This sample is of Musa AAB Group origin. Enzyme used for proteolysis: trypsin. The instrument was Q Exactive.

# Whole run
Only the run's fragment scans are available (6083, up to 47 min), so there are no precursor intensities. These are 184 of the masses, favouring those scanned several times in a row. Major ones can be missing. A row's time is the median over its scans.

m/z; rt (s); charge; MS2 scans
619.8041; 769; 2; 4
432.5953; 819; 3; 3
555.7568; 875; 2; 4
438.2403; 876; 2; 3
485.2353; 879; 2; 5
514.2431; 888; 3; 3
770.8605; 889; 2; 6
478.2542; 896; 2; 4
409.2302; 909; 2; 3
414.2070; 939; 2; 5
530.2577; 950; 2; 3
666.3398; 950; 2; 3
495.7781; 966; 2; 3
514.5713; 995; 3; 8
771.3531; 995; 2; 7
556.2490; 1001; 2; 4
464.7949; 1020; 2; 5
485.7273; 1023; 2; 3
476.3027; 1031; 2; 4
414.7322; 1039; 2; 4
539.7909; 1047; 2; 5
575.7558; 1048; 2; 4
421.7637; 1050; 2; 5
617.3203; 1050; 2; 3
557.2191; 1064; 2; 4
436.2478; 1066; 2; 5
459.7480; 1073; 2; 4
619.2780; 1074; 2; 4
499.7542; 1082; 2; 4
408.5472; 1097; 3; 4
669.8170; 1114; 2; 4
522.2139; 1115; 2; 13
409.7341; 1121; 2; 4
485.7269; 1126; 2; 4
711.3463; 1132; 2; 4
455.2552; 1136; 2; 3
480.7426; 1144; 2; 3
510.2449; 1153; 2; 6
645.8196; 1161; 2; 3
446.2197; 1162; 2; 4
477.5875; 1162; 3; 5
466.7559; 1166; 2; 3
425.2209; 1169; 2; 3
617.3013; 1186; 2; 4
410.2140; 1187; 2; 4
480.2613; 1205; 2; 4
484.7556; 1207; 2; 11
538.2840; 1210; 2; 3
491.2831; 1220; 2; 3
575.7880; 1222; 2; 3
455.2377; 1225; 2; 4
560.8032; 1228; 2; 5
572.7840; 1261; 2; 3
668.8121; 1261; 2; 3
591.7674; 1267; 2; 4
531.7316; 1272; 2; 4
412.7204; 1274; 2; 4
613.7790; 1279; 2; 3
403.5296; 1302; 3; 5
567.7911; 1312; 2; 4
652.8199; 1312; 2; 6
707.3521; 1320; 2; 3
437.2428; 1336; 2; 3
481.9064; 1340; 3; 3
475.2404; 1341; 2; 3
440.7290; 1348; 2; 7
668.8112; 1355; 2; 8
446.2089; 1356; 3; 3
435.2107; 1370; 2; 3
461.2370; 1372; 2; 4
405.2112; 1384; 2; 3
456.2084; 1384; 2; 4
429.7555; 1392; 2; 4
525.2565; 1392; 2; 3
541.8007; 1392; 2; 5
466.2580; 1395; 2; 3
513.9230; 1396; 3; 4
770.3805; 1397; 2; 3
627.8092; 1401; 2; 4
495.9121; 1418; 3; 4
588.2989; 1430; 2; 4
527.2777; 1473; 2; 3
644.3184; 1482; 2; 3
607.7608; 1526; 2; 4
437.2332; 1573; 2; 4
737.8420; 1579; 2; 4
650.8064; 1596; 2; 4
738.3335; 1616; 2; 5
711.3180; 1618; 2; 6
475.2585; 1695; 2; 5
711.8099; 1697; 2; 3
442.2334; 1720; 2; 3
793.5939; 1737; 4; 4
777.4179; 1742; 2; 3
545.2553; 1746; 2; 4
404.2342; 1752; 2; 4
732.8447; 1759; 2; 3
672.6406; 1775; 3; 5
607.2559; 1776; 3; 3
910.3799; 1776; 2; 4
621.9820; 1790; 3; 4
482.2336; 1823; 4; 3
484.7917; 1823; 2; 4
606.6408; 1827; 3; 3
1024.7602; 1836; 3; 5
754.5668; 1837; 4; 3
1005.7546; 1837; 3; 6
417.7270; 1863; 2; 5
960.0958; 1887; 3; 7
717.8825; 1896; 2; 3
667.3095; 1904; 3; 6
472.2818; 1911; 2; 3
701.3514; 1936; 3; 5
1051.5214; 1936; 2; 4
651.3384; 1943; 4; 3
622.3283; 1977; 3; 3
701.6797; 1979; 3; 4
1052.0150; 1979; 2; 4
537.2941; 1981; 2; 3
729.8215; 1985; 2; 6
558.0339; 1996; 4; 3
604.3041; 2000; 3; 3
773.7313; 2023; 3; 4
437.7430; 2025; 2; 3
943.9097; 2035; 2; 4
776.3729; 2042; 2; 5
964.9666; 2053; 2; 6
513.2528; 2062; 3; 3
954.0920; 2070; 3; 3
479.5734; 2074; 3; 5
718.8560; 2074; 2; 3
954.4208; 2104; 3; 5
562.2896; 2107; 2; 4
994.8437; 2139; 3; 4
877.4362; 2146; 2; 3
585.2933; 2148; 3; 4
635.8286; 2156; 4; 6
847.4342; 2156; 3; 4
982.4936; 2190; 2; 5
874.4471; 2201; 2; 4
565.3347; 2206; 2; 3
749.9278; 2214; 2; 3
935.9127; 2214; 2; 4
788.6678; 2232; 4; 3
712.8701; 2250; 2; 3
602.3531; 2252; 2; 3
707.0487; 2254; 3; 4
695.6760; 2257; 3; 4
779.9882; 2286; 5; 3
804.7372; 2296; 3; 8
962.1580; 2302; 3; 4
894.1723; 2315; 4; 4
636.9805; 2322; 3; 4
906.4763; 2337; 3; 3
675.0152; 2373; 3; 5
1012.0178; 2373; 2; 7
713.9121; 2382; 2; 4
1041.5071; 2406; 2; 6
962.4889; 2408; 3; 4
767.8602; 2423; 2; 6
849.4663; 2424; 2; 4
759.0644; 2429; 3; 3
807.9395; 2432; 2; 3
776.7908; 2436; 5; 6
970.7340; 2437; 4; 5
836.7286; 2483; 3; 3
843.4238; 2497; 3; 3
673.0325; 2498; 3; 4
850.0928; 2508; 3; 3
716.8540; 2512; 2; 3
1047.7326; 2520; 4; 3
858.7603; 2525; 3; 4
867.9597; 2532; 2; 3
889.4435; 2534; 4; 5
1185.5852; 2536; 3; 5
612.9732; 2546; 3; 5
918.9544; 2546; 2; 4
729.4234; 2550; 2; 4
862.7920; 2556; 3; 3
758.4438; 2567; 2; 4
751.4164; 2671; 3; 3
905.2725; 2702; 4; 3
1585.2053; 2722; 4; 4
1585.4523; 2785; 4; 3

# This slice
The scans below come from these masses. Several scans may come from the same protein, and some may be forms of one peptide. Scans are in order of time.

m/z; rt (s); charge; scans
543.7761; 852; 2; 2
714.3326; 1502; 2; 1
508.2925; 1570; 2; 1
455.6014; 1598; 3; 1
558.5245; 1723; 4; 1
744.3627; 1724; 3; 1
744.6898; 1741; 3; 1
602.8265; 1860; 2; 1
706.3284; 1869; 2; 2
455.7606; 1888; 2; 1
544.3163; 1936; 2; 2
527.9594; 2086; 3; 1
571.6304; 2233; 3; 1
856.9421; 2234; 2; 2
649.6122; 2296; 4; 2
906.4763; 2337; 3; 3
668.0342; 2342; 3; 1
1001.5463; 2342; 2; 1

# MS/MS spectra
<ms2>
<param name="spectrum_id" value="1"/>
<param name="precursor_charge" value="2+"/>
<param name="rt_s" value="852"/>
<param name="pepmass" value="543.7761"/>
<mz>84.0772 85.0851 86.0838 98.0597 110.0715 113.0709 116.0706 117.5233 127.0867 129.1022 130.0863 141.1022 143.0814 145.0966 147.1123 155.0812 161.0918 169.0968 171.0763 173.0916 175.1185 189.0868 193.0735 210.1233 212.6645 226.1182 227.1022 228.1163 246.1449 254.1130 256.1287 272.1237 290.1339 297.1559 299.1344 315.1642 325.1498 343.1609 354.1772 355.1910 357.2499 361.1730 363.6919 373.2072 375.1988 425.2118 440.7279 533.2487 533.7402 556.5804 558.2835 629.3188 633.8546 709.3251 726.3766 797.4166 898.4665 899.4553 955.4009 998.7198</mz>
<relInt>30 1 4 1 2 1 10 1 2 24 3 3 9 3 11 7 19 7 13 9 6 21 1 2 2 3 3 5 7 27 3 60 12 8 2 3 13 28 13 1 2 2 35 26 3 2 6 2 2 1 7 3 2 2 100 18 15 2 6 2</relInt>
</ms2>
Ion assignments: y1-H2O 129.1022, y1-NH3 130.0863, int AP-CO 141.1022, int TA-CO 145.0966, y1 147.1123, int TA-H2O 155.0812, a2 161.0918, int AP 169.0968, b2-H2O 171.0763, int TA 173.0916, b2 189.0868, int QP 226.1182, int PE 227.1022, b3-H2O 272.1237, b3 290.1339, int APAG 297.1559, y6(2+) 315.1642, b4-H2O 343.1609, int PAGQ 354.1772, y3-H2O 355.1910, b4 361.1730, y7(2+) 363.6919, y3 373.2072, y9-H2O(2+) 440.7279, y5 558.2835, y6 629.3188, y7 726.3766, y8 797.4166, y9 898.4665
ID: STTAPAGQPEK
Estimated probability: 0.95
From: (wild Malaysian banana) hypothetical protein (GSMUA_70990.1, A0A804I3E2, Musa acuminata)

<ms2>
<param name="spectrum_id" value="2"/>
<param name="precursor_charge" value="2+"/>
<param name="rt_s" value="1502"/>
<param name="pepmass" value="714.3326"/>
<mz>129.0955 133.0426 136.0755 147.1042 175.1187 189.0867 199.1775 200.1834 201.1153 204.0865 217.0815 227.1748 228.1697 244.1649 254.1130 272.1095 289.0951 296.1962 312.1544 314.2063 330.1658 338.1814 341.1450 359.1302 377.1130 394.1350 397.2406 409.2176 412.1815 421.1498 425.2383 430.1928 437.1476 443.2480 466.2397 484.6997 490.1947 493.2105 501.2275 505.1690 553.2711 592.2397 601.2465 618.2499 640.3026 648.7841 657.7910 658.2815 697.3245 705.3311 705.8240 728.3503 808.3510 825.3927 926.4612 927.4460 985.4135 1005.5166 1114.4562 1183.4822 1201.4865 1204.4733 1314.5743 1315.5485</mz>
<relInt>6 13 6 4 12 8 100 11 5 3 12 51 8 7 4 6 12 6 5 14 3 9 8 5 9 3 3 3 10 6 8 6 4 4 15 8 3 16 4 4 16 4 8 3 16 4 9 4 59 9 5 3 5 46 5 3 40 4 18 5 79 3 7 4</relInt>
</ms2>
Ion assignments: imm C(cam) 133.0426, imm Y 136.0755, y1 175.1187, int SE-CO 189.0867, a2 199.1775, a2 13C 200.1834, int SE 217.0815, b2 227.1748, int C(cam)Q 289.0951, b3-H2O 296.1962, int LSE-H2O 312.1544, b3 314.2063, int LSE 330.1658, y2 338.1814, int SEC(cam) 377.1130, y3 409.2176, b4-H2O 425.2383, b4 443.2480, y4 466.2397, y9-NH3(2+) 484.6997, int LSEC(cam) 490.1947, y9(2+) 493.2105, int SEC(cam)Q 505.1690, y5 553.2711, y11-H2O(2+) 592.2397, y11(2+) 601.2465, y6 640.3026, y12-H2O(2+) 648.7841, y12(2+) 657.7910, y7 697.3245, precursor-H2O(2+) 705.3311, precursor-NH3(2+) 705.8240, y8-NH3 808.3510, y9 985.4135, y10 1114.4562, y11-H2O 1183.4822, y11 1201.4865, y12 1314.5743
ID: ILSEC(cam)QGSSGAYR
Estimated probability: 0.99
From: phosphoribosylformylglycinamidine cyclo-ligase (GSMUA_01440.1, A0A804LB94, Musa acuminata)

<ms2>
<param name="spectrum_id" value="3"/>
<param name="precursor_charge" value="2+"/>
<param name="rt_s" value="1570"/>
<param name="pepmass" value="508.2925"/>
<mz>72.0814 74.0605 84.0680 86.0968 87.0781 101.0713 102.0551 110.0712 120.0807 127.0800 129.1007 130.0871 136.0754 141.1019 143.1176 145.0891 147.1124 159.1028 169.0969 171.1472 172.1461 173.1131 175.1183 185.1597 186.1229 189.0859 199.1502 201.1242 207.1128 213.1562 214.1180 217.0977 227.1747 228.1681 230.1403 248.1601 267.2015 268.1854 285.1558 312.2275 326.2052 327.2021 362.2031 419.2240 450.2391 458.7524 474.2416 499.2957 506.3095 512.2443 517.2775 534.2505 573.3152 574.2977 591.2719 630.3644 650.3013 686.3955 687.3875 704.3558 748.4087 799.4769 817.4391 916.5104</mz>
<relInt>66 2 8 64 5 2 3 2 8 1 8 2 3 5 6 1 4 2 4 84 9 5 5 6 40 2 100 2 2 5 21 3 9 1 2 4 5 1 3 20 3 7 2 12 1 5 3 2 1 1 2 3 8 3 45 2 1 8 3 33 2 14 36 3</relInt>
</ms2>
Ion assignments: imm V 72.0814, imm T 74.0605, imm L/I 86.0968, y1-H2O 129.1007, y1-NH3 130.0871, y1 147.1124, a2 171.1472, int IL 227.1747, y2 248.1601, b3 312.2275, y3 362.2031, y4 419.2240, y9(2+) 458.7524, y5 534.2505, y6 591.2719, y7 704.3558, y8 817.4391, y9 916.5104
ID: VVILGDGNTK
Estimated probability: 0.99
From: (wild Malaysian banana) hypothetical protein (GSMUA_70990.1, A0A804I3E2, Musa acuminata)

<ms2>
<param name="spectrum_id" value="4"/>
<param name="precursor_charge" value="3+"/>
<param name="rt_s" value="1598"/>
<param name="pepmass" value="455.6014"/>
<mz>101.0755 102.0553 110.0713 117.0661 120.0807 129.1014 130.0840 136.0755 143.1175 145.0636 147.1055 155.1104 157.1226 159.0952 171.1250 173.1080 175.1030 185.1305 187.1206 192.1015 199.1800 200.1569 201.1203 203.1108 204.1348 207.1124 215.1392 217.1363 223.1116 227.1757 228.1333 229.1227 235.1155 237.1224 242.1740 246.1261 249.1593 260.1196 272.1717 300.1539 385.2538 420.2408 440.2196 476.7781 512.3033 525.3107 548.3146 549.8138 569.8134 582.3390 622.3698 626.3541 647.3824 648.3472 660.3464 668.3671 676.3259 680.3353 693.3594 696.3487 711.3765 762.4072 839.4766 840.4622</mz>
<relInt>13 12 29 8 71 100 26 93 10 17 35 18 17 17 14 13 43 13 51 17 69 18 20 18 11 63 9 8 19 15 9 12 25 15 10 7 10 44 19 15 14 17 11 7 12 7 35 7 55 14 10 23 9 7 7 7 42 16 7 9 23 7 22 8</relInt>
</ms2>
Ion assignments: imm E 102.0553, imm H 110.0713, y1-H2O 129.1014, y1-NH3 130.0840, a2 199.1800, b2 227.1757, int IDA 300.1539, y8(2+) 420.2408, y9(2+) 476.7781, y10(2+) 512.3033, y11(2+) 569.8134, y6 582.3390, y12(2+) 626.3541, y7-H2O 693.3594, y7 711.3765, y8 839.4766
ID: IIDAIKEAGGHIK
Estimated probability: 0.99
From: (wild Malaysian banana) hypothetical protein (GSMUA_70990.1, A0A804I3E2, Musa acuminata)

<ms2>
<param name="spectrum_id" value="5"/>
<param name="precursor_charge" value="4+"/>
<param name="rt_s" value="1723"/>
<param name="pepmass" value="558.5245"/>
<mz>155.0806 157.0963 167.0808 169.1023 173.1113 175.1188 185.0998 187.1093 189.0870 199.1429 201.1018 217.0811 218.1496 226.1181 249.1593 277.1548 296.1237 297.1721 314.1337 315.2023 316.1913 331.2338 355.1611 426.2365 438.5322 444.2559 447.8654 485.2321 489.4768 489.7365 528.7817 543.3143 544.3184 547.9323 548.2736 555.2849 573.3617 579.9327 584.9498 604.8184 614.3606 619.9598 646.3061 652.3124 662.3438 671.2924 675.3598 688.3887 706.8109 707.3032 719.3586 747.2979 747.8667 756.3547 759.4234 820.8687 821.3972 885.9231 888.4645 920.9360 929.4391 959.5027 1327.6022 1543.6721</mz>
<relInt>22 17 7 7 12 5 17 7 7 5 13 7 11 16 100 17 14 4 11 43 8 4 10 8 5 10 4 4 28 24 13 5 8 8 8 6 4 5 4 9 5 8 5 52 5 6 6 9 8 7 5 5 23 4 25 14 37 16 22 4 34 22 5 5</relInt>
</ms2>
Ion assignments: int SE-CO 189.0870, int SE 217.0811, y2 218.1496, a2 249.1593, b2 277.1548, int PSE-H2O 296.1237, int PSE 314.1337, y3 315.2023, y4-H2O 426.2365, y5 543.3143, y15(3+) 547.9323, y10(2+) 555.2849, y11(2+) 604.8184, y6 614.3606, y17(3+) 619.9598, y18(3+) 652.3124, y12(2+) 662.3438, y13(2+) 719.3586, y14(2+) 747.8667, y15(2+) 821.3972, y16(2+) 885.9231, y17-NH3(2+) 920.9360, y17(2+) 929.4391
ID: YLPSEFGNDVDRSHAVEPAK
Estimated probability: 0.99
From: (wild Malaysian banana) hypothetical protein (GSMUA_70990.1, A0A804I3E2, Musa acuminata)
Probable co-eluting peptide: GPAEADELLAK [z=2] - b2 155.0806, b3 226.1181, y3 331.2338, b4 355.1611, y5 573.3617, y6 688.3887, y7 759.4234, y8 888.4645, y9 959.5027

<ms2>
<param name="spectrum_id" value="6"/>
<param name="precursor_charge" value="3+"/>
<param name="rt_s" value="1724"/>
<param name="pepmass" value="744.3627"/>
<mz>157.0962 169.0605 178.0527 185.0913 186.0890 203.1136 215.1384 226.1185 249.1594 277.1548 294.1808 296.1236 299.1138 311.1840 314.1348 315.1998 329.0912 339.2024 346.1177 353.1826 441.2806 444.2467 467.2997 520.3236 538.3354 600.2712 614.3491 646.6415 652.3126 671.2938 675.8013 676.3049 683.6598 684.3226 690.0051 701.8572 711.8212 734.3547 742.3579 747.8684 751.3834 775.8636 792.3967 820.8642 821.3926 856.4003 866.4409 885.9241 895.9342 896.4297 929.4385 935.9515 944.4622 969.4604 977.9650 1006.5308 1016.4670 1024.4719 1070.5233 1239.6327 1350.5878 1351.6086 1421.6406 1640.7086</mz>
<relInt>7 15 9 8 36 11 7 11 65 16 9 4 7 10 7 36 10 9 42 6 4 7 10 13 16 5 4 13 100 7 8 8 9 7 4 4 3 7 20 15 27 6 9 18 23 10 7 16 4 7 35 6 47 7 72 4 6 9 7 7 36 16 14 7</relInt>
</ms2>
The same neutral mass as scan 5, at another charge and at about the same time. Shared peaks include scan 5's b2, y3, y6, y14(2+), y15(2+), y16(2+), y17(2+) and y18(3+).
Ion assignments: a2 249.1594, b2 277.1548, int PSE-H2O 296.1236, int PSE 314.1348, y3 315.1998, y4 444.2467, y6 614.3491, y18(3+) 652.3126, y19(3+) 690.0051, y14(2+) 747.8684, y15(2+) 821.3926, y16(2+) 885.9241, y17(2+) 929.4385, y18-NH3(2+) 969.4604, y18(2+) 977.9650
ID: YLPSEFGNDVDRSHAVEPAK
Estimated probability: 0.90
From: (wild Malaysian banana) hypothetical protein (GSMUA_70990.1, A0A804I3E2, Musa acuminata)

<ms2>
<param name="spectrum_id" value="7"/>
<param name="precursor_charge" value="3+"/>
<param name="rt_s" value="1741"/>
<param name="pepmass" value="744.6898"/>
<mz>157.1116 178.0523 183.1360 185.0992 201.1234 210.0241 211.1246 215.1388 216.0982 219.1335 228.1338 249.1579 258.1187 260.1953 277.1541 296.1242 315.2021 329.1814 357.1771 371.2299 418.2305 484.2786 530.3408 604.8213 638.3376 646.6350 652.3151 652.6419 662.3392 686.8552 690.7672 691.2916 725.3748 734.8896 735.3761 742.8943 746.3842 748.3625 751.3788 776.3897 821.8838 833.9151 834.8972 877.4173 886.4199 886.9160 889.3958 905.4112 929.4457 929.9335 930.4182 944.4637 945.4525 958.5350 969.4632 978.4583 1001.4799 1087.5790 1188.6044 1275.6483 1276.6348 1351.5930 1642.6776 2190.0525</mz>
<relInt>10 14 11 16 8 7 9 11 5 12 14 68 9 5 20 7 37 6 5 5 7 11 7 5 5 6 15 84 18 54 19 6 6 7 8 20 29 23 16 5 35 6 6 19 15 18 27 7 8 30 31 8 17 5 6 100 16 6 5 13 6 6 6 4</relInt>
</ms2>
Compared with scan 5, this peptide measures about 0.98 Da heavier. Shared peaks include scan 5's b2, y3, y11(2+) and y12(2+). Shifted by that mass, divided by the ion's charge: that scan's y14(2+) to 748.3625, y15(2+) to 821.8838, y16(2+) to 886.4199, y17(2+) to 929.9335, y18(3+) to 652.6419.
Ion assignments: y2-NH3 201.1234, a2 249.1579, b2 277.1541, y3 315.2021, y11(2+) 604.8213, y18(3+) 652.6419, y12(2+) 662.3392, y14(2+) 748.3625, y15(2+) 821.8838, y16-H2O(2+) 877.4173, y16(2+) 886.4199, y16(2+) 13C 886.9160, y17(2+) 929.9335, y18-H2O(2+) 969.4632, y18(2+) 978.4583
ID: YLPSEFGN(deam)DVDRSHAVEPAK
Estimated probability: 0.90
From: (wild Malaysian banana) hypothetical protein (GSMUA_70990.1, A0A804I3E2, Musa acuminata)

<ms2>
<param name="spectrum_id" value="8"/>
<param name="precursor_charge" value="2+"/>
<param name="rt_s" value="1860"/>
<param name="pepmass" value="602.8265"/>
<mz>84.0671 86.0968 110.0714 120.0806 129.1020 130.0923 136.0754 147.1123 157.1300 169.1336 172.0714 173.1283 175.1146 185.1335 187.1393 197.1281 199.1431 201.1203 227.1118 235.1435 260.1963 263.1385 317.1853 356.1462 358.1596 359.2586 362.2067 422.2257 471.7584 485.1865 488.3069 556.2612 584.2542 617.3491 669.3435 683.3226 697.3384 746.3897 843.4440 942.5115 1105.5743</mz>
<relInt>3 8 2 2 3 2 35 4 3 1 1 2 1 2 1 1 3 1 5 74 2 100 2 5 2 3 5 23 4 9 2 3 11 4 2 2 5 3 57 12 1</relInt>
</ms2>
Ion assignments: imm L/I 86.0968, y1-H2O 129.1020, imm Y 136.0754, y1 147.1123, int VP-CO 169.1336, int VP 197.1281, a2 235.1435, y2 260.1963, b2 263.1385, int PEE 356.1462, int EEV 358.1596, b3 362.2067, y7(2+) 422.2257, y8(2+) 471.7584, int PEEE 485.1865, y4 488.3069, int PEEEV 584.2542, y5 617.3491, int PEEEVL 697.3384, y6 746.3897, y7 843.4440, y8 942.5115, y9 1105.5743
ID: VYVPEEEVLK
Estimated probability: 0.99
From: (wild Malaysian banana) hypothetical protein (GSMUA_70990.1, A0A804I3E2, Musa acuminata)

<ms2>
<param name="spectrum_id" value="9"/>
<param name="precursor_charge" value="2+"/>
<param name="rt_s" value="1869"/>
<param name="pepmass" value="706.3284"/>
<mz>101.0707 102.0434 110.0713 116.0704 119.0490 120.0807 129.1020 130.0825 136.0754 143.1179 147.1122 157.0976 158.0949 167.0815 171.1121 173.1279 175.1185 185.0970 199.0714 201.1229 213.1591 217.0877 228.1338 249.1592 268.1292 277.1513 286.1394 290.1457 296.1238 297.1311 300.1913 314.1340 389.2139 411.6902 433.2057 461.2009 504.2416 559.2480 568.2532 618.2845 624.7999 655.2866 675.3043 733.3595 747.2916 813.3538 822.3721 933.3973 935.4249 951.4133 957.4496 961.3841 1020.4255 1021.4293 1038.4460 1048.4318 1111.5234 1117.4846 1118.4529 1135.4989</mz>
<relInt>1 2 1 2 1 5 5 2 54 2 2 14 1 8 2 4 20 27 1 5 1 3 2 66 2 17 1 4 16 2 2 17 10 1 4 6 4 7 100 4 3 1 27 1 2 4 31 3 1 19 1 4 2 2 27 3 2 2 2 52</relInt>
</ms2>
Compared with scan 6, this peptide measures about 819.42 Da lighter. Shared peaks include that scan's b2. Moved by the same mass, divided by the ion's charge: that scan's y15(2+) to 411.6902 (y7(2+) here), y18(2+) to 568.2532 (y10(2+) here).
Ion assignments: imm F 120.0807, imm Y 136.0754, y1 175.1185, a2 249.1592, b2 277.1513, y2 290.1457, int PSE-H2O 296.1238, int PSE 314.1340, y3 389.2139, y7(2+) 411.6902, int PSEF 461.2009, y4 504.2416, y10-H2O(2+) 559.2480, y10(2+) 568.2532, y5 618.2845, y11(2+) 624.7999, y6 675.3043, y7 822.3721, y8-H2O 933.3973, y8 951.4133, y9-NH3 1021.4293, y9 1038.4460, y10-H2O 1117.4846, y10 1135.4989
ID: YLPSEFGNDVDR
Estimated probability: 0.99
From: (wild Malaysian banana) hypothetical protein (GSMUA_70990.1, A0A804I3E2, Musa acuminata)

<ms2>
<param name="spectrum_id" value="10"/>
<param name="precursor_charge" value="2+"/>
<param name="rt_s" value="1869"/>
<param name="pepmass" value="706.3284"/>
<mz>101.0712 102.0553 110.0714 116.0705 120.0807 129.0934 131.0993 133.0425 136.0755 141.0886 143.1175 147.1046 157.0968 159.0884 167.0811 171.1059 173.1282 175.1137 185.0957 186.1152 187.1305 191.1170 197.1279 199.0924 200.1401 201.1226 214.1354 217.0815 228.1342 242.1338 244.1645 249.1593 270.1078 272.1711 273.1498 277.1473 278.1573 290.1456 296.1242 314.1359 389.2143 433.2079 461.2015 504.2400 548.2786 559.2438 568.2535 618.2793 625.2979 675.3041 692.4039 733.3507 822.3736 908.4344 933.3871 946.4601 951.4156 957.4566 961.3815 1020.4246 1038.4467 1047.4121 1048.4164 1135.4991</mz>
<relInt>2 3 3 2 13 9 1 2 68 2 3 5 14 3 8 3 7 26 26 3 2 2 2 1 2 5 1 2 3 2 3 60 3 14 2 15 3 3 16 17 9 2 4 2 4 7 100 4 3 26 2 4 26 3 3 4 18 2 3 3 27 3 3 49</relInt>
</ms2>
The same precursor as scan 9 and at about the same time. The peaks in common include scan 9's y4, y5, y6, y7, y8, y9, y10 and y10(2+).
Ion assignments: imm E 102.0553, imm F 120.0807, imm Y 136.0755, int SE 217.0815, a2 249.1593, y2 290.1456, int PSE-H2O 296.1242, int PSE 314.1359, y3 389.2143, int PSEF 461.2015, y4 504.2400, y10-H2O(2+) 559.2438, y10(2+) 568.2535, y5 618.2793, y6 675.3041, y7 822.3736, y8 951.4156, y9 1038.4467, y10 1135.4991
ID: YLPSEFGNDVDR
Estimated probability: 0.99
From: (wild Malaysian banana) hypothetical protein (GSMUA_70990.1, A0A804I3E2, Musa acuminata)

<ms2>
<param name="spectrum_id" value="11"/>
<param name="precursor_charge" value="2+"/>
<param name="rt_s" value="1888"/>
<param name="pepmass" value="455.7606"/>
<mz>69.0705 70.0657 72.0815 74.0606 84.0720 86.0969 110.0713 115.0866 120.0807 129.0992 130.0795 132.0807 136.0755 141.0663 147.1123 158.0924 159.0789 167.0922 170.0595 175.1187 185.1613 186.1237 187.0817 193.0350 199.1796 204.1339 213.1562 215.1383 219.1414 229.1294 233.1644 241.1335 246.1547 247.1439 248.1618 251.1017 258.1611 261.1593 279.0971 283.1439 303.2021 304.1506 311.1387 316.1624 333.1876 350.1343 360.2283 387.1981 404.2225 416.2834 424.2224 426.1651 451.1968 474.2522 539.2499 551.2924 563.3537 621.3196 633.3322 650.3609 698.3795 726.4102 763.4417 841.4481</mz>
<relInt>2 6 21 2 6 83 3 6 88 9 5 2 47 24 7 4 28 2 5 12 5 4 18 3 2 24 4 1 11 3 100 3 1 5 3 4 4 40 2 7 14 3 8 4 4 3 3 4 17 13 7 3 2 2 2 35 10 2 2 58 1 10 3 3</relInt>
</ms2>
Ion assignments: imm V 72.0815, imm L/I 86.0969, imm F 120.0807, y1-NH3 158.0924, y1 175.1187, y2-NH3 229.1294, a2 233.1644, y2 246.1547, int VF 247.1439, b2 261.1593, y3-NH3 316.1624, y3 333.1876, b3 360.2283, y4-NH3 387.1981, y4 404.2225, y5 551.2924, y6-NH3 633.3322, y6 650.3609, y7 763.4417
ID: FIVFASAR
Estimated probability: 0.99
From: (wild Malaysian banana) hypothetical protein (GSMUA_70990.1, A0A804I3E2, Musa acuminata)

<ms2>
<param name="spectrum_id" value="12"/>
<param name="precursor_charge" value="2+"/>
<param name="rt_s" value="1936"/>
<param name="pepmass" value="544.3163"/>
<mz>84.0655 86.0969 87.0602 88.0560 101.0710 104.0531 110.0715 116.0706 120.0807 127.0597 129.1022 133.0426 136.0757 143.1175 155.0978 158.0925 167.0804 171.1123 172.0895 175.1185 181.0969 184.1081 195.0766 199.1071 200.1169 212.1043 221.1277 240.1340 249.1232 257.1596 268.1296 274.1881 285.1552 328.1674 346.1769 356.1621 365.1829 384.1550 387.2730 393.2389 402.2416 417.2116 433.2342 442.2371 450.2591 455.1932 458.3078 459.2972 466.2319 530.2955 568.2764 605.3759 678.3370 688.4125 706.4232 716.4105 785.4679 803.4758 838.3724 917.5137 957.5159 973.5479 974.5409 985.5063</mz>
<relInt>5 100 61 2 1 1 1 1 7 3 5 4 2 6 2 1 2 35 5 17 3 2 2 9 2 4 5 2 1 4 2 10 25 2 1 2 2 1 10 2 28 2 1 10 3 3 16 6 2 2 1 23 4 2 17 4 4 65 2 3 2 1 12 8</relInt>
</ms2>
Ion assignments: imm L/I 86.0969, imm F 120.0807, a2 143.1175, y1-NH3 158.0925, b2 171.1123, y1 175.1185, int PT-H2O 181.0969, int NP-CO 184.1081, int PT 199.1071, int NP 212.1043, int TF-CO 221.1277, int TF 249.1232, a3 257.1596, b3-NH3 268.1296, y2 274.1881, b3 285.1552, int PTF-H2O 328.1674, int PTF 346.1769, b4-NH3 365.1829, y3 387.2730, y7-H2O(2+) 393.2389, y7(2+) 402.2416, int PTFA 417.2116, y8-H2O(2+) 450.2591, y4 458.3078, b5-NH3 466.2319, int PTFAL 530.2955, y5 605.3759, y6-H2O 688.4125, y6 706.4232, y7-H2O 785.4679, y7 803.4758, y8 917.5137, y9-NH3 957.5159, y9 974.5409
ID: LGNPTFALVR
Estimated probability: 0.99
From: (wild Malaysian banana) hypothetical protein (GSMUA_70990.1, A0A804I3E2, Musa acuminata)

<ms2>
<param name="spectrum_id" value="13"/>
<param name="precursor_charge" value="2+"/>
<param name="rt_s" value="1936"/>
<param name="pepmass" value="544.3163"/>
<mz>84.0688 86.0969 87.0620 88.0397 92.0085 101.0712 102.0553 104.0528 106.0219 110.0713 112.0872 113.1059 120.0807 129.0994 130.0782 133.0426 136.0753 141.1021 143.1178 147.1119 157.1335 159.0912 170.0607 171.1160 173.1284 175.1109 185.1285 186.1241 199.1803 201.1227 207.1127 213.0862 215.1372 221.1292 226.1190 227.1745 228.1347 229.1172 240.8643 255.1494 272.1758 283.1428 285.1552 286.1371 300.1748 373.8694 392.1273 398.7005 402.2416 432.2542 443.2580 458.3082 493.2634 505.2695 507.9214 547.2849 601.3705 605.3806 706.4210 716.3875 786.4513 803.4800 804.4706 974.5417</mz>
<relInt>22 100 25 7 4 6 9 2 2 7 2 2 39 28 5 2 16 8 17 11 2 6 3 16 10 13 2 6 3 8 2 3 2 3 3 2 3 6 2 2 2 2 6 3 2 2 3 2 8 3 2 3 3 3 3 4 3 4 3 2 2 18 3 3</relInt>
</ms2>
The same precursor as scan 12 and at about the same time. The peaks in common include that scan's b2, b3, y4, y5, y6, y7, y7(2+) and y9.
Ion assignments: imm L/I 86.0969, imm R-NH3 112.0872, imm F 120.0807, a2 143.1178, int AL-CO 157.1335, b2 171.1160, int AL 185.1285, b3 285.1552, y7(2+) 402.2416, y4 458.3082, y5 605.3806, y6 706.4210, y7-NH3 786.4513, y7 803.4800, y9 974.5417
ID: LGNPTFALVR
Estimated probability: 0.99
From: (wild Malaysian banana) hypothetical protein (GSMUA_70990.1, A0A804I3E2, Musa acuminata)

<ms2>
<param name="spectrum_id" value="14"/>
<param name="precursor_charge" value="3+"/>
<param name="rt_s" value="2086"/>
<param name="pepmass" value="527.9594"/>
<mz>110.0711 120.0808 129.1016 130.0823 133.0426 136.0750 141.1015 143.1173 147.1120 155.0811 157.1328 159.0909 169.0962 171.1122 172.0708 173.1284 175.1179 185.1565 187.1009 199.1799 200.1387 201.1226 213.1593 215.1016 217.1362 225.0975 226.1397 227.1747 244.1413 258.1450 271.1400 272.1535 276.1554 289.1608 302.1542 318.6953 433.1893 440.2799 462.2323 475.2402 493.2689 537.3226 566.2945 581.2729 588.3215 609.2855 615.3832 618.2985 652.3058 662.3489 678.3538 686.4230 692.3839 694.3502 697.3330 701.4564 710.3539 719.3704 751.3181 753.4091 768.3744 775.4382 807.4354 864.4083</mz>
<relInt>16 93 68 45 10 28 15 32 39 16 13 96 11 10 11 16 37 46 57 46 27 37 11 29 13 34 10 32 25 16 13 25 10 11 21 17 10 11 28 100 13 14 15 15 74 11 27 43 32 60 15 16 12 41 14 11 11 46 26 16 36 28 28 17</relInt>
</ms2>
Ion assignments: imm H 110.0711, y1-H2O 129.1016, y1 147.1120, imm W 159.0909, a2 199.1799, b4(2+) 226.1397, b2 227.1747, y2-H2O 258.1450, y2 276.1554, y3 462.2323, y5 662.3489, y11(2+) 678.3538, b6 694.3502, y6 775.4382, b7 807.4354
ID: ILSHNELISLWEK
Estimated probability: 0.99
From: (wild Malaysian banana) hypothetical protein (GSMUA_70990.1, A0A804I3E2, Musa acuminata)

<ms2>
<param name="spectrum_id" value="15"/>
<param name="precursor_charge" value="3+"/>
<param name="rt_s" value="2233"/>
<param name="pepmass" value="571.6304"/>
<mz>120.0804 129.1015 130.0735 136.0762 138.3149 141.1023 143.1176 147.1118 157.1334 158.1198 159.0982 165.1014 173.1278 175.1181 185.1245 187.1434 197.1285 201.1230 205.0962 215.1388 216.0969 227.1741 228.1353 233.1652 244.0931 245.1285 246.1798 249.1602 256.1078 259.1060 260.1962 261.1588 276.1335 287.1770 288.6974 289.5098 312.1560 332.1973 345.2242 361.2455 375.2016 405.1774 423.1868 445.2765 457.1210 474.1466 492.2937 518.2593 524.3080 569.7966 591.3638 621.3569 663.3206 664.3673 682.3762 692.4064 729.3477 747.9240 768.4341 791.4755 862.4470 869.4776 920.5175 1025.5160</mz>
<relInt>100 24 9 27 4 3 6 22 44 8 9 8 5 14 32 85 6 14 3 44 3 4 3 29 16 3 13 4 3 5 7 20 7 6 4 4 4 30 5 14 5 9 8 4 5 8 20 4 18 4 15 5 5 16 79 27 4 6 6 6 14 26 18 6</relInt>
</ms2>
Ion assignments: imm F 120.0804, y1-H2O 129.1015, imm Y 136.0762, y1 147.1118, a2 157.1334, y2 260.1962, b3 332.1973, y3 361.2455, int FLN 375.2016, int GTYT 423.1868, b4 445.2765, int NEDD 474.1466, y4 524.3080, y6-H2O 664.3673, y6 682.3762, y9 1025.5160
ID: AIFLNEDDIGTYTIK
Estimated probability: 0.99
From: (wild Malaysian banana) hypothetical protein (GSMUA_70990.1, A0A804I3E2, Musa acuminata)
Probable co-eluting peptide: TLLFGEKEVTVFGIR [z=3] - y1 175.1181, b2 215.1388, y3 345.2242, y4 492.2937, y5 591.3638, y6 692.4064, y7 791.4755, y8 920.5175

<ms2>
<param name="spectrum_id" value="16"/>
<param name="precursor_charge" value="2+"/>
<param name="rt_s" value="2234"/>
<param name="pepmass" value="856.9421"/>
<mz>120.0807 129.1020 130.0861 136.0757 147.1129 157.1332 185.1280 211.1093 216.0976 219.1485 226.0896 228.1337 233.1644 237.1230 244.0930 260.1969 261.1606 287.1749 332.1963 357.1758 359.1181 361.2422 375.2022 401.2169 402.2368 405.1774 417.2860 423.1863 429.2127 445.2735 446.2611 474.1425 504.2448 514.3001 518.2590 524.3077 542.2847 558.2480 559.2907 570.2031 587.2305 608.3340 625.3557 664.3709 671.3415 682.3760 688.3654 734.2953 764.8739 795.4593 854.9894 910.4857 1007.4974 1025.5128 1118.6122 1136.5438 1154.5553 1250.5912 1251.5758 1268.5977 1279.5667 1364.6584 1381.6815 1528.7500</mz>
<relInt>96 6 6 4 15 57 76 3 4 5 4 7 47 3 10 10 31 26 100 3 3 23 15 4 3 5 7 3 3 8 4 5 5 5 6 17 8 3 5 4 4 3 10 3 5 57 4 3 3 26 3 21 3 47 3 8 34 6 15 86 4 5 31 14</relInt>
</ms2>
Same neutral mass as scan 15, in a different charge state and at about the same time. Shared peaks include that scan's b3, y1, y2, y3, y4, y6 and y9.
Ion assignments: imm F 120.0807, y1-H2O 129.1020, y1-NH3 130.0861, imm Y 136.0757, y1 147.1129, a2 157.1332, b2 185.1280, int NE-CO 216.0976, int LN 228.1337, int IF-CO 233.1644, int NE 244.0930, y2 260.1969, int IF 261.1606, b3 332.1963, int LNE 357.1758, int NED 359.1181, y3 361.2422, int FLN 375.2022, int GTYT 423.1863, int NEDD 474.1425, int FLNE 504.2448, y4 524.3077, y5-NH3 608.3340, y5 625.3557, y6-H2O 664.3709, b6-NH3 671.3415, y6 682.3760, b6 688.3654, y13(2+) 764.8739, y7 795.4593, y8 910.4857, y9-H2O 1007.4974, y9 1025.5128, y10-H2O 1136.5438, y10 1154.5553, y11-H2O 1250.5912, y11-NH3 1251.5758, y11 1268.5977, y12-NH3 1364.6584, y12 1381.6815, y13 1528.7500
ID: AIFLNEDDIGTYTIK
Estimated probability: 0.99
From: (wild Malaysian banana) hypothetical protein (GSMUA_70990.1, A0A804I3E2, Musa acuminata)

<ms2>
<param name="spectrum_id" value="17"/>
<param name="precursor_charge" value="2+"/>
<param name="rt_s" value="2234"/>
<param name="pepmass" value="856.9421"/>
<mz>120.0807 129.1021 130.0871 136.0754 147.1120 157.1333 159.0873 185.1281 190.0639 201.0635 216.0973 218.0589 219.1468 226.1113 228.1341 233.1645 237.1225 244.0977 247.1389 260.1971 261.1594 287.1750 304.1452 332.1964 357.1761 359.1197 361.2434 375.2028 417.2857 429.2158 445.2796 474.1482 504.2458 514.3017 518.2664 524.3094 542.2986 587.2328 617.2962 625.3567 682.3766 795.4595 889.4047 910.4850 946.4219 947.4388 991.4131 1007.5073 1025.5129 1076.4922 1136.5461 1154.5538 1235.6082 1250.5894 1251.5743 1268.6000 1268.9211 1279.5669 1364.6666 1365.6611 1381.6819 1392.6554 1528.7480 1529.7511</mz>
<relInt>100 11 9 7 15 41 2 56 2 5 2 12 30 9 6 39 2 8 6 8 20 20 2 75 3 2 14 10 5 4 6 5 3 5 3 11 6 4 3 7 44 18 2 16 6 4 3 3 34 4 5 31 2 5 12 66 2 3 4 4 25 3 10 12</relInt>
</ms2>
Same precursor as scan 16 and at about the same time. Recurring here: scan 16's y6, y7, y8, y9, y10, y11, y12 and y13.
Ion assignments: imm F 120.0807, y1-H2O 129.1021, y1-NH3 130.0871, imm Y 136.0754, y1 147.1120, a2 157.1333, b2 185.1281, int LN 228.1341, int IF-CO 233.1645, y2 260.1971, int IF 261.1594, b3 332.1964, int LNE 357.1761, int NED 359.1197, y3 361.2434, int FLN 375.2028, a4 417.2857, b4 445.2796, int NEDD 474.1482, int FLNE 504.2458, y4 524.3094, b5-NH3 542.2986, y5 625.3567, y6 682.3766, y7 795.4595, y8 910.4850, y9-H2O 1007.5073, y9 1025.5129, y10-H2O 1136.5461, y10 1154.5538, y11-H2O 1250.5894, y11-NH3 1251.5743, y11 1268.6000, y12-NH3 1364.6666, y12-NH3 13C 1365.6611, y12 1381.6819, y13 1528.7480, y13 13C 1529.7511
ID: AIFLNEDDIGTYTIK
Estimated probability: 0.99
From: (wild Malaysian banana) hypothetical protein (GSMUA_70990.1, A0A804I3E2, Musa acuminata)

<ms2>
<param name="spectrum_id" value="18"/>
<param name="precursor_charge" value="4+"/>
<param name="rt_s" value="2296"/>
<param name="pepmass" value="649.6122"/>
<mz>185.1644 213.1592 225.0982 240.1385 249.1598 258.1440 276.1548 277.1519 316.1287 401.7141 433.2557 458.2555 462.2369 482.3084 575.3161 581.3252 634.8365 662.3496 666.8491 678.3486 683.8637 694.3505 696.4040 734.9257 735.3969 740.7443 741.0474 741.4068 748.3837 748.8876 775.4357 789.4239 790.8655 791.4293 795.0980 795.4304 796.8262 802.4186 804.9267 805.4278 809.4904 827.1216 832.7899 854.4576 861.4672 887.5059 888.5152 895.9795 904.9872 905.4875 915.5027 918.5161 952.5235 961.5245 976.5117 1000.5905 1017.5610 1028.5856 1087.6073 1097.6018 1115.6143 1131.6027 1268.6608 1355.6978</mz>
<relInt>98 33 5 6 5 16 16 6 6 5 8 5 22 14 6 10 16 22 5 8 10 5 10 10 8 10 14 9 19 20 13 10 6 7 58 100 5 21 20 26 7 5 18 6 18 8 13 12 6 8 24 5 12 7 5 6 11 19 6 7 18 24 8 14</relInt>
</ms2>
Against scan 14, this peptide measures about 1013.56 Da heavier. The peaks in common include scan 14's y2, y3, y5, y6 and y11(2+).
Ion assignments: a2 185.1644, b2 213.1592, int SH 225.0982, int LY-CO 249.1598, y2-H2O 258.1440, y2 276.1548, int LY 277.1519, int WE 316.1287, int YLR 433.2557, y3 462.2369, y4 575.3161, y10(2+) 634.8365, y5 662.3496, y11(2+) 678.3486, y19(3+) 740.7443, y6 775.4357, y13(2+) 791.4293, y20(3+) 795.0980, y20(3+) 13C 795.4304, y21(3+) 832.7899, b15(2+) 854.4576, y7 888.5152, y8 1017.5610, y9 1131.6027, y10 1268.6608, y11 1355.6978
ID: VLYLRPSANILSHNELISLWEK
Estimated probability: 0.99
From: (wild Malaysian banana) hypothetical protein (GSMUA_70990.1, A0A804I3E2, Musa acuminata)

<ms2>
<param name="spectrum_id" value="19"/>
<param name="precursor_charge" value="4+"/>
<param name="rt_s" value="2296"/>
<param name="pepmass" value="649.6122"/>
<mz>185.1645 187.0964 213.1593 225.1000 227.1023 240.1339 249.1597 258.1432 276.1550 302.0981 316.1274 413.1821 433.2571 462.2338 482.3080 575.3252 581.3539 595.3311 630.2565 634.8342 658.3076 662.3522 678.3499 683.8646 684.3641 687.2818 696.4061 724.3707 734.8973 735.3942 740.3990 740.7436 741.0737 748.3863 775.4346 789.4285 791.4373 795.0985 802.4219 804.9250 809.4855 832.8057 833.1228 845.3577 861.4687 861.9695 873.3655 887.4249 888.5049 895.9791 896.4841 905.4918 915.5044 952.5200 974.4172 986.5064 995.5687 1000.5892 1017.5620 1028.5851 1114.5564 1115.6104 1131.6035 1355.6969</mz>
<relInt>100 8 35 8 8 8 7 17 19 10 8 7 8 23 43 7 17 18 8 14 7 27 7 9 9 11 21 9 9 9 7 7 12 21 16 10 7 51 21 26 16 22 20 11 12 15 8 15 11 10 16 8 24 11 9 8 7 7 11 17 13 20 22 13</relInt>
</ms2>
The same precursor as scan 18 and at about the same time. The peaks in common include that scan's y8, y9, y10(2+), y11, y11(2+), y13(2+), y19(3+) and y20(3+).
Ion assignments: a2 185.1645, b2 213.1593, int SH 225.1000, y2-H2O 258.1432, y2 276.1550, int WE 316.1274, int YLR 433.2571, y3 462.2338, y4 575.3252, y10(2+) 634.8342, y5 662.3522, y11(2+) 678.3499, y12(2+) 734.8973, y12(2+) 13C 735.3942, y19(3+) 740.7436, y19(3+) 13C 741.0737, y6 775.4346, y13(2+) 791.4373, y20(3+) 795.0985, y8 1017.5620, y9 1131.6035, y11 1355.6969
ID: VLYLRPSANILSHNELISLWEK
Estimated probability: 0.99
From: (wild Malaysian banana) hypothetical protein (GSMUA_70990.1, A0A804I3E2, Musa acuminata)
Probable co-eluting peptide: DGEWLDVPPIR [z=2] - b3 302.0981, y4 482.3080, y6 696.4061, y7 809.4855, y8 995.5687

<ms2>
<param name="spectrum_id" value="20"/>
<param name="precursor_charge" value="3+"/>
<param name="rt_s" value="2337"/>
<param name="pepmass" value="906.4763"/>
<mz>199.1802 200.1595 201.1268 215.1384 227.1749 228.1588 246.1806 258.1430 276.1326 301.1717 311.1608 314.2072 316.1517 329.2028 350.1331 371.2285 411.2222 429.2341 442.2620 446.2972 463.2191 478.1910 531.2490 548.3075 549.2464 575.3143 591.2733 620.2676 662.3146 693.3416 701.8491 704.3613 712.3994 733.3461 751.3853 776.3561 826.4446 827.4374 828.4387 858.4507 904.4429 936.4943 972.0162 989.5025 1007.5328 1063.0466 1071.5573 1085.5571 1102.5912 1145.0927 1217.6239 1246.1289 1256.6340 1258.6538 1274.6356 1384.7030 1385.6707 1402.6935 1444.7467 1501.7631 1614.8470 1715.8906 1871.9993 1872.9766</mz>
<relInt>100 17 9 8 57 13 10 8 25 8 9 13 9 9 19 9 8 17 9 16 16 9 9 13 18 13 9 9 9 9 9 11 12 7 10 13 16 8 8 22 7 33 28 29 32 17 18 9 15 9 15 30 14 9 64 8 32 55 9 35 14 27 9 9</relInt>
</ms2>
Ion assignments: a2 199.1802, y4-NH3(2+) 215.1384, b2 227.1749, y2 246.1806, int GVT 258.1430, int FQ 276.1326, b3 314.2072, int LSD 316.1517, int SDF 350.1331, int GVTL 371.2285, b4-H2O 411.2222, b4 429.2341, int TLVQ 442.2620, y4 446.2972, int LSDF 463.2191, int SDFQ 478.1910, y12-NH3(2+) 693.3416, y12(2+) 701.8491, b6 704.3613, y6 712.3994, y13(2+) 751.3853, y7 826.4446, y15(2+) 858.4507, y17(2+) 936.4943, y18(2+) 972.0162, y8 989.5025, y19(2+) 1007.5328, b20-H2O(2+) 1063.0466, y20(2+) 1071.5573, b11-H2O 1085.5571, y9 1102.5912, y21(2+) 1145.0927, y10 1217.6239, y23(2+) 1246.1289, y11-H2O 1256.6340, y11 1274.6356, y12-NH3 1385.6707, y12 1402.6935, y13 1501.7631, y14 1614.8470, y15 1715.8906, y17 1871.9993
ID: LLSDFQAAGVTLVQGDIYNHESLVK
Estimated probability: 0.50
Next best: LLSDFQAAGVTLVQGDLYNHESLVK (0.50)
These differ only by I and L, which have the same mass.
From: (wild Malaysian banana) hypothetical protein (GSMUA_70990.1, A0A804I3E2, Musa acuminata)

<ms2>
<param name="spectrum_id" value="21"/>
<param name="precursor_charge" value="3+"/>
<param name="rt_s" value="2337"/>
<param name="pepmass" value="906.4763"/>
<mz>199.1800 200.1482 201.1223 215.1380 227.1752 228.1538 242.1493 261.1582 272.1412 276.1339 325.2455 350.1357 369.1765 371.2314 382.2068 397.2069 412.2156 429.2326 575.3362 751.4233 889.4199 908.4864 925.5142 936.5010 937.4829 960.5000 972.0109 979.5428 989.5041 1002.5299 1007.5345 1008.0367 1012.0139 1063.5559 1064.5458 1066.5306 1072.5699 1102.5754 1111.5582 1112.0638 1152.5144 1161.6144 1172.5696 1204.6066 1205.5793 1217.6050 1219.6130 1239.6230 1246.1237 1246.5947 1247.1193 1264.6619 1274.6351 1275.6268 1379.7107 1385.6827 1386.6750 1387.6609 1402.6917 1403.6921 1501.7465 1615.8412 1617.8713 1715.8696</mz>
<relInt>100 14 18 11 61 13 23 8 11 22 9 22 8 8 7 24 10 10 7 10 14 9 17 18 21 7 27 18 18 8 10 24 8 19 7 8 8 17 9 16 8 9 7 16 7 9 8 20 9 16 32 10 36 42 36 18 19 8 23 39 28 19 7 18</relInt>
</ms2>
Ion assignments: a2 199.1800, y4-NH3(2+) 215.1380, b2 227.1752, int SDF 350.1357, b4 429.2326, y5 575.3362, y17(2+) 936.5010, y18(2+) 972.0109, y8 989.5041, b10 1002.5299, y19(2+) 1007.5345, y9 1102.5754, y10 1217.6050, y23(2+) 1246.1237, y11 1274.6351, y12-NH3 1385.6827, y12-NH3 13C 1386.6750, y12 1402.6917, y12 13C 1403.6921, y13 1501.7465, b16 1615.8412, y15 1715.8696
ID: LLSDFQAAGVTLVQGDIYNHESLVK
Estimated probability: 0.50
Next best: LLSDFQAAGVTLVQGDLYNHESLVK (0.50)
These differ only by I and L, which have the same mass.
From: (wild Malaysian banana) hypothetical protein (GSMUA_70990.1, A0A804I3E2, Musa acuminata)

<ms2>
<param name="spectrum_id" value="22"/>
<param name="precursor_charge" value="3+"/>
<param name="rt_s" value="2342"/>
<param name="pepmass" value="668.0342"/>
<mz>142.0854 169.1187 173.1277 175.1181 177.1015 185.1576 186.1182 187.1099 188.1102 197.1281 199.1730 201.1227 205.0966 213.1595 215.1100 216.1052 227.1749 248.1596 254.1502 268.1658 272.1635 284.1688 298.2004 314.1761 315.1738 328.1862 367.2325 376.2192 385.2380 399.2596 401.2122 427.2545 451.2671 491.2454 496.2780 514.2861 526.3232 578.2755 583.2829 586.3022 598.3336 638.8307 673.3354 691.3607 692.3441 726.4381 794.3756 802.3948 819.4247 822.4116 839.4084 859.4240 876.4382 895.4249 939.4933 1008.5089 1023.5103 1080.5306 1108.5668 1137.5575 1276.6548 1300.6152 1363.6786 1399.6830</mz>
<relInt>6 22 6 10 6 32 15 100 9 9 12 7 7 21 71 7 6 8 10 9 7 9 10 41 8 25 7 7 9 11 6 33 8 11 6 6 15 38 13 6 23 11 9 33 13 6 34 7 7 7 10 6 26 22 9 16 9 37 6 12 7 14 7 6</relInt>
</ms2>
Ion assignments: b2 213.1595, y2 248.1596, int PVG 254.1502, b3 328.1862, y3 376.2192, a4 399.2596, y7-H2O(2+) 401.2122, b4 427.2545, y4 491.2454, b5 526.3232, y5 578.2755, y12(2+) 638.8307, y13-H2O(2+) 673.3354, y6 691.3607, b7 726.4381, y7-NH3 802.3948, y7 819.4247, y8 876.4382, y9 1023.5103, y10 1080.5306, y12 1276.6548, y13 1363.6786
ID: LVDVVISPVGFGQLSDQTK
Estimated probability: 0.99
From: (wild Malaysian banana) hypothetical protein (GSMUA_70990.1, A0A804I3E2, Musa acuminata)
Probable co-eluting peptide: DVVATIVYEITPNPSDHK [z=3] - y2 284.1688, y5 583.2829, y7 794.3756, y8 895.4249, y9 1008.5089, y10 1137.5575, y11 1300.6152, y12 1399.6830

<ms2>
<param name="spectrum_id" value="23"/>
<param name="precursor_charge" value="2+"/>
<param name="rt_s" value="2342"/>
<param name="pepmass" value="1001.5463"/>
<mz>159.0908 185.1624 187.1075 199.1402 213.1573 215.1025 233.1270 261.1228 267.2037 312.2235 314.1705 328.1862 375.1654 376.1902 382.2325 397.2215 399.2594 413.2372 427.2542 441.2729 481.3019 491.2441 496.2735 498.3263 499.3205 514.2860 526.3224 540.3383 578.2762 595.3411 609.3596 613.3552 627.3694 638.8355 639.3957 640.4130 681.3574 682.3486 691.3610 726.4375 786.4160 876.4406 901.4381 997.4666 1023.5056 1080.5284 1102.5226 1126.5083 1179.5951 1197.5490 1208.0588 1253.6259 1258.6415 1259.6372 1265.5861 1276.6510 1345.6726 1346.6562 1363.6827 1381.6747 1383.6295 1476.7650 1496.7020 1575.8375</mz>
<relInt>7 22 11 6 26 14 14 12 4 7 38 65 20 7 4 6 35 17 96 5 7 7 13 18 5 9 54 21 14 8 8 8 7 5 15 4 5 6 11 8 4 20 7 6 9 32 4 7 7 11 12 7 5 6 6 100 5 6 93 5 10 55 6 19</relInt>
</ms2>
Same neutral mass as scan 22, at another charge and at about the same time. The peaks in common include that scan's y5, y6, y8, y9, y10, y12, y12(2+) and y13.
Ion assignments: a2 185.1624, int VD-CO 187.1075, b2 213.1573, int VD 215.1025, int VDV 314.1705, b3 328.1862, a4 399.2594, int VDVV 413.2372, b4 427.2542, y4 491.2441, a5 498.3263, b5 526.3224, y5 578.2762, y12(2+) 638.8355, y13(2+) 682.3486, y6 691.3610, b7 726.4375, y8 876.4406, y9 1023.5056, y10 1080.5284, y11 1179.5951, y12-H2O 1258.6415, y12-H2O 13C 1259.6372, y12 1276.6510, y13-H2O 1345.6726, y13-NH3 1346.6562, y13 1363.6827, y14 1476.7650, y15 1575.8375
ID: LVDVVISPVGFGQLSDQTK
Estimated probability: 0.99
From: (wild Malaysian banana) hypothetical protein (GSMUA_70990.1, A0A804I3E2, Musa acuminata)

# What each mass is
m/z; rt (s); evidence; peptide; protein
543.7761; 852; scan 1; STTAPAGQPEK; (wild Malaysian banana) hypothetical protein (A0A804I3E2)
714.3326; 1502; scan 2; ILSEC(cam)QGSSGAYR; phosphoribosylformylglycinamidine cyclo-ligase (A0A804LB94)
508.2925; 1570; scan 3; VVILGDGNTK; (wild Malaysian banana) hypothetical protein (A0A804I3E2)
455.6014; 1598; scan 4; IIDAIKEAGGHIK; (wild Malaysian banana) hypothetical protein (A0A804I3E2)
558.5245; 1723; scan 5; YLPSEFGNDVDRSHAVEPAK; (wild Malaysian banana) hypothetical protein (A0A804I3E2)
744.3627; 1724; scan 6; YLPSEFGNDVDRSHAVEPAK; (wild Malaysian banana) hypothetical protein (A0A804I3E2)
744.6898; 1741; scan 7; YLPSEFGN(deam)DVDRSHAVEPAK; (wild Malaysian banana) hypothetical protein (A0A804I3E2)
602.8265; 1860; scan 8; VYVPEEEVLK; (wild Malaysian banana) hypothetical protein (A0A804I3E2)
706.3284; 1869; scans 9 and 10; YLPSEFGNDVDR; (wild Malaysian banana) hypothetical protein (A0A804I3E2)
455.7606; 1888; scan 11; FIVFASAR; (wild Malaysian banana) hypothetical protein (A0A804I3E2)
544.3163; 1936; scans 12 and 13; LGNPTFALVR; (wild Malaysian banana) hypothetical protein (A0A804I3E2)
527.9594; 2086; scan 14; ILSHNELISLWEK; (wild Malaysian banana) hypothetical protein (A0A804I3E2)
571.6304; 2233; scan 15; AIFLNEDDIGTYTIK; (wild Malaysian banana) hypothetical protein (A0A804I3E2)
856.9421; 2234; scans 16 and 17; AIFLNEDDIGTYTIK; (wild Malaysian banana) hypothetical protein (A0A804I3E2)
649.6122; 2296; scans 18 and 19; VLYLRPSANILSHNELISLWEK; (wild Malaysian banana) hypothetical protein (A0A804I3E2)
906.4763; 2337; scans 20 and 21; LLSDFQAAGVTLVQGDIYNHESLVK (I or L uncertain); (wild Malaysian banana) hypothetical protein (A0A804I3E2)
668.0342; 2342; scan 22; LVDVVISPVGFGQLSDQTK; (wild Malaysian banana) hypothetical protein (A0A804I3E2)
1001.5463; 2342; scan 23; LVDVVISPVGFGQLSDQTK; (wild Malaysian banana) hypothetical protein (A0A804I3E2)

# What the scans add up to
- Scans 1, 3, 4, 5, 6, 7, 8, 9, 10, 11, 12, 13, 14, 15, 16, 17, 18, 19, 20, 21, 22 and 23: 13 peptides of (wild Malaysian banana) hypothetical protein (GSMUA_70990.1, A0A804I3E2, Musa acuminata). These scans cover residues 20-48, 51-75, 79-110, 112-131, 180-204, 215-236 and 245-254 of its 312 residues.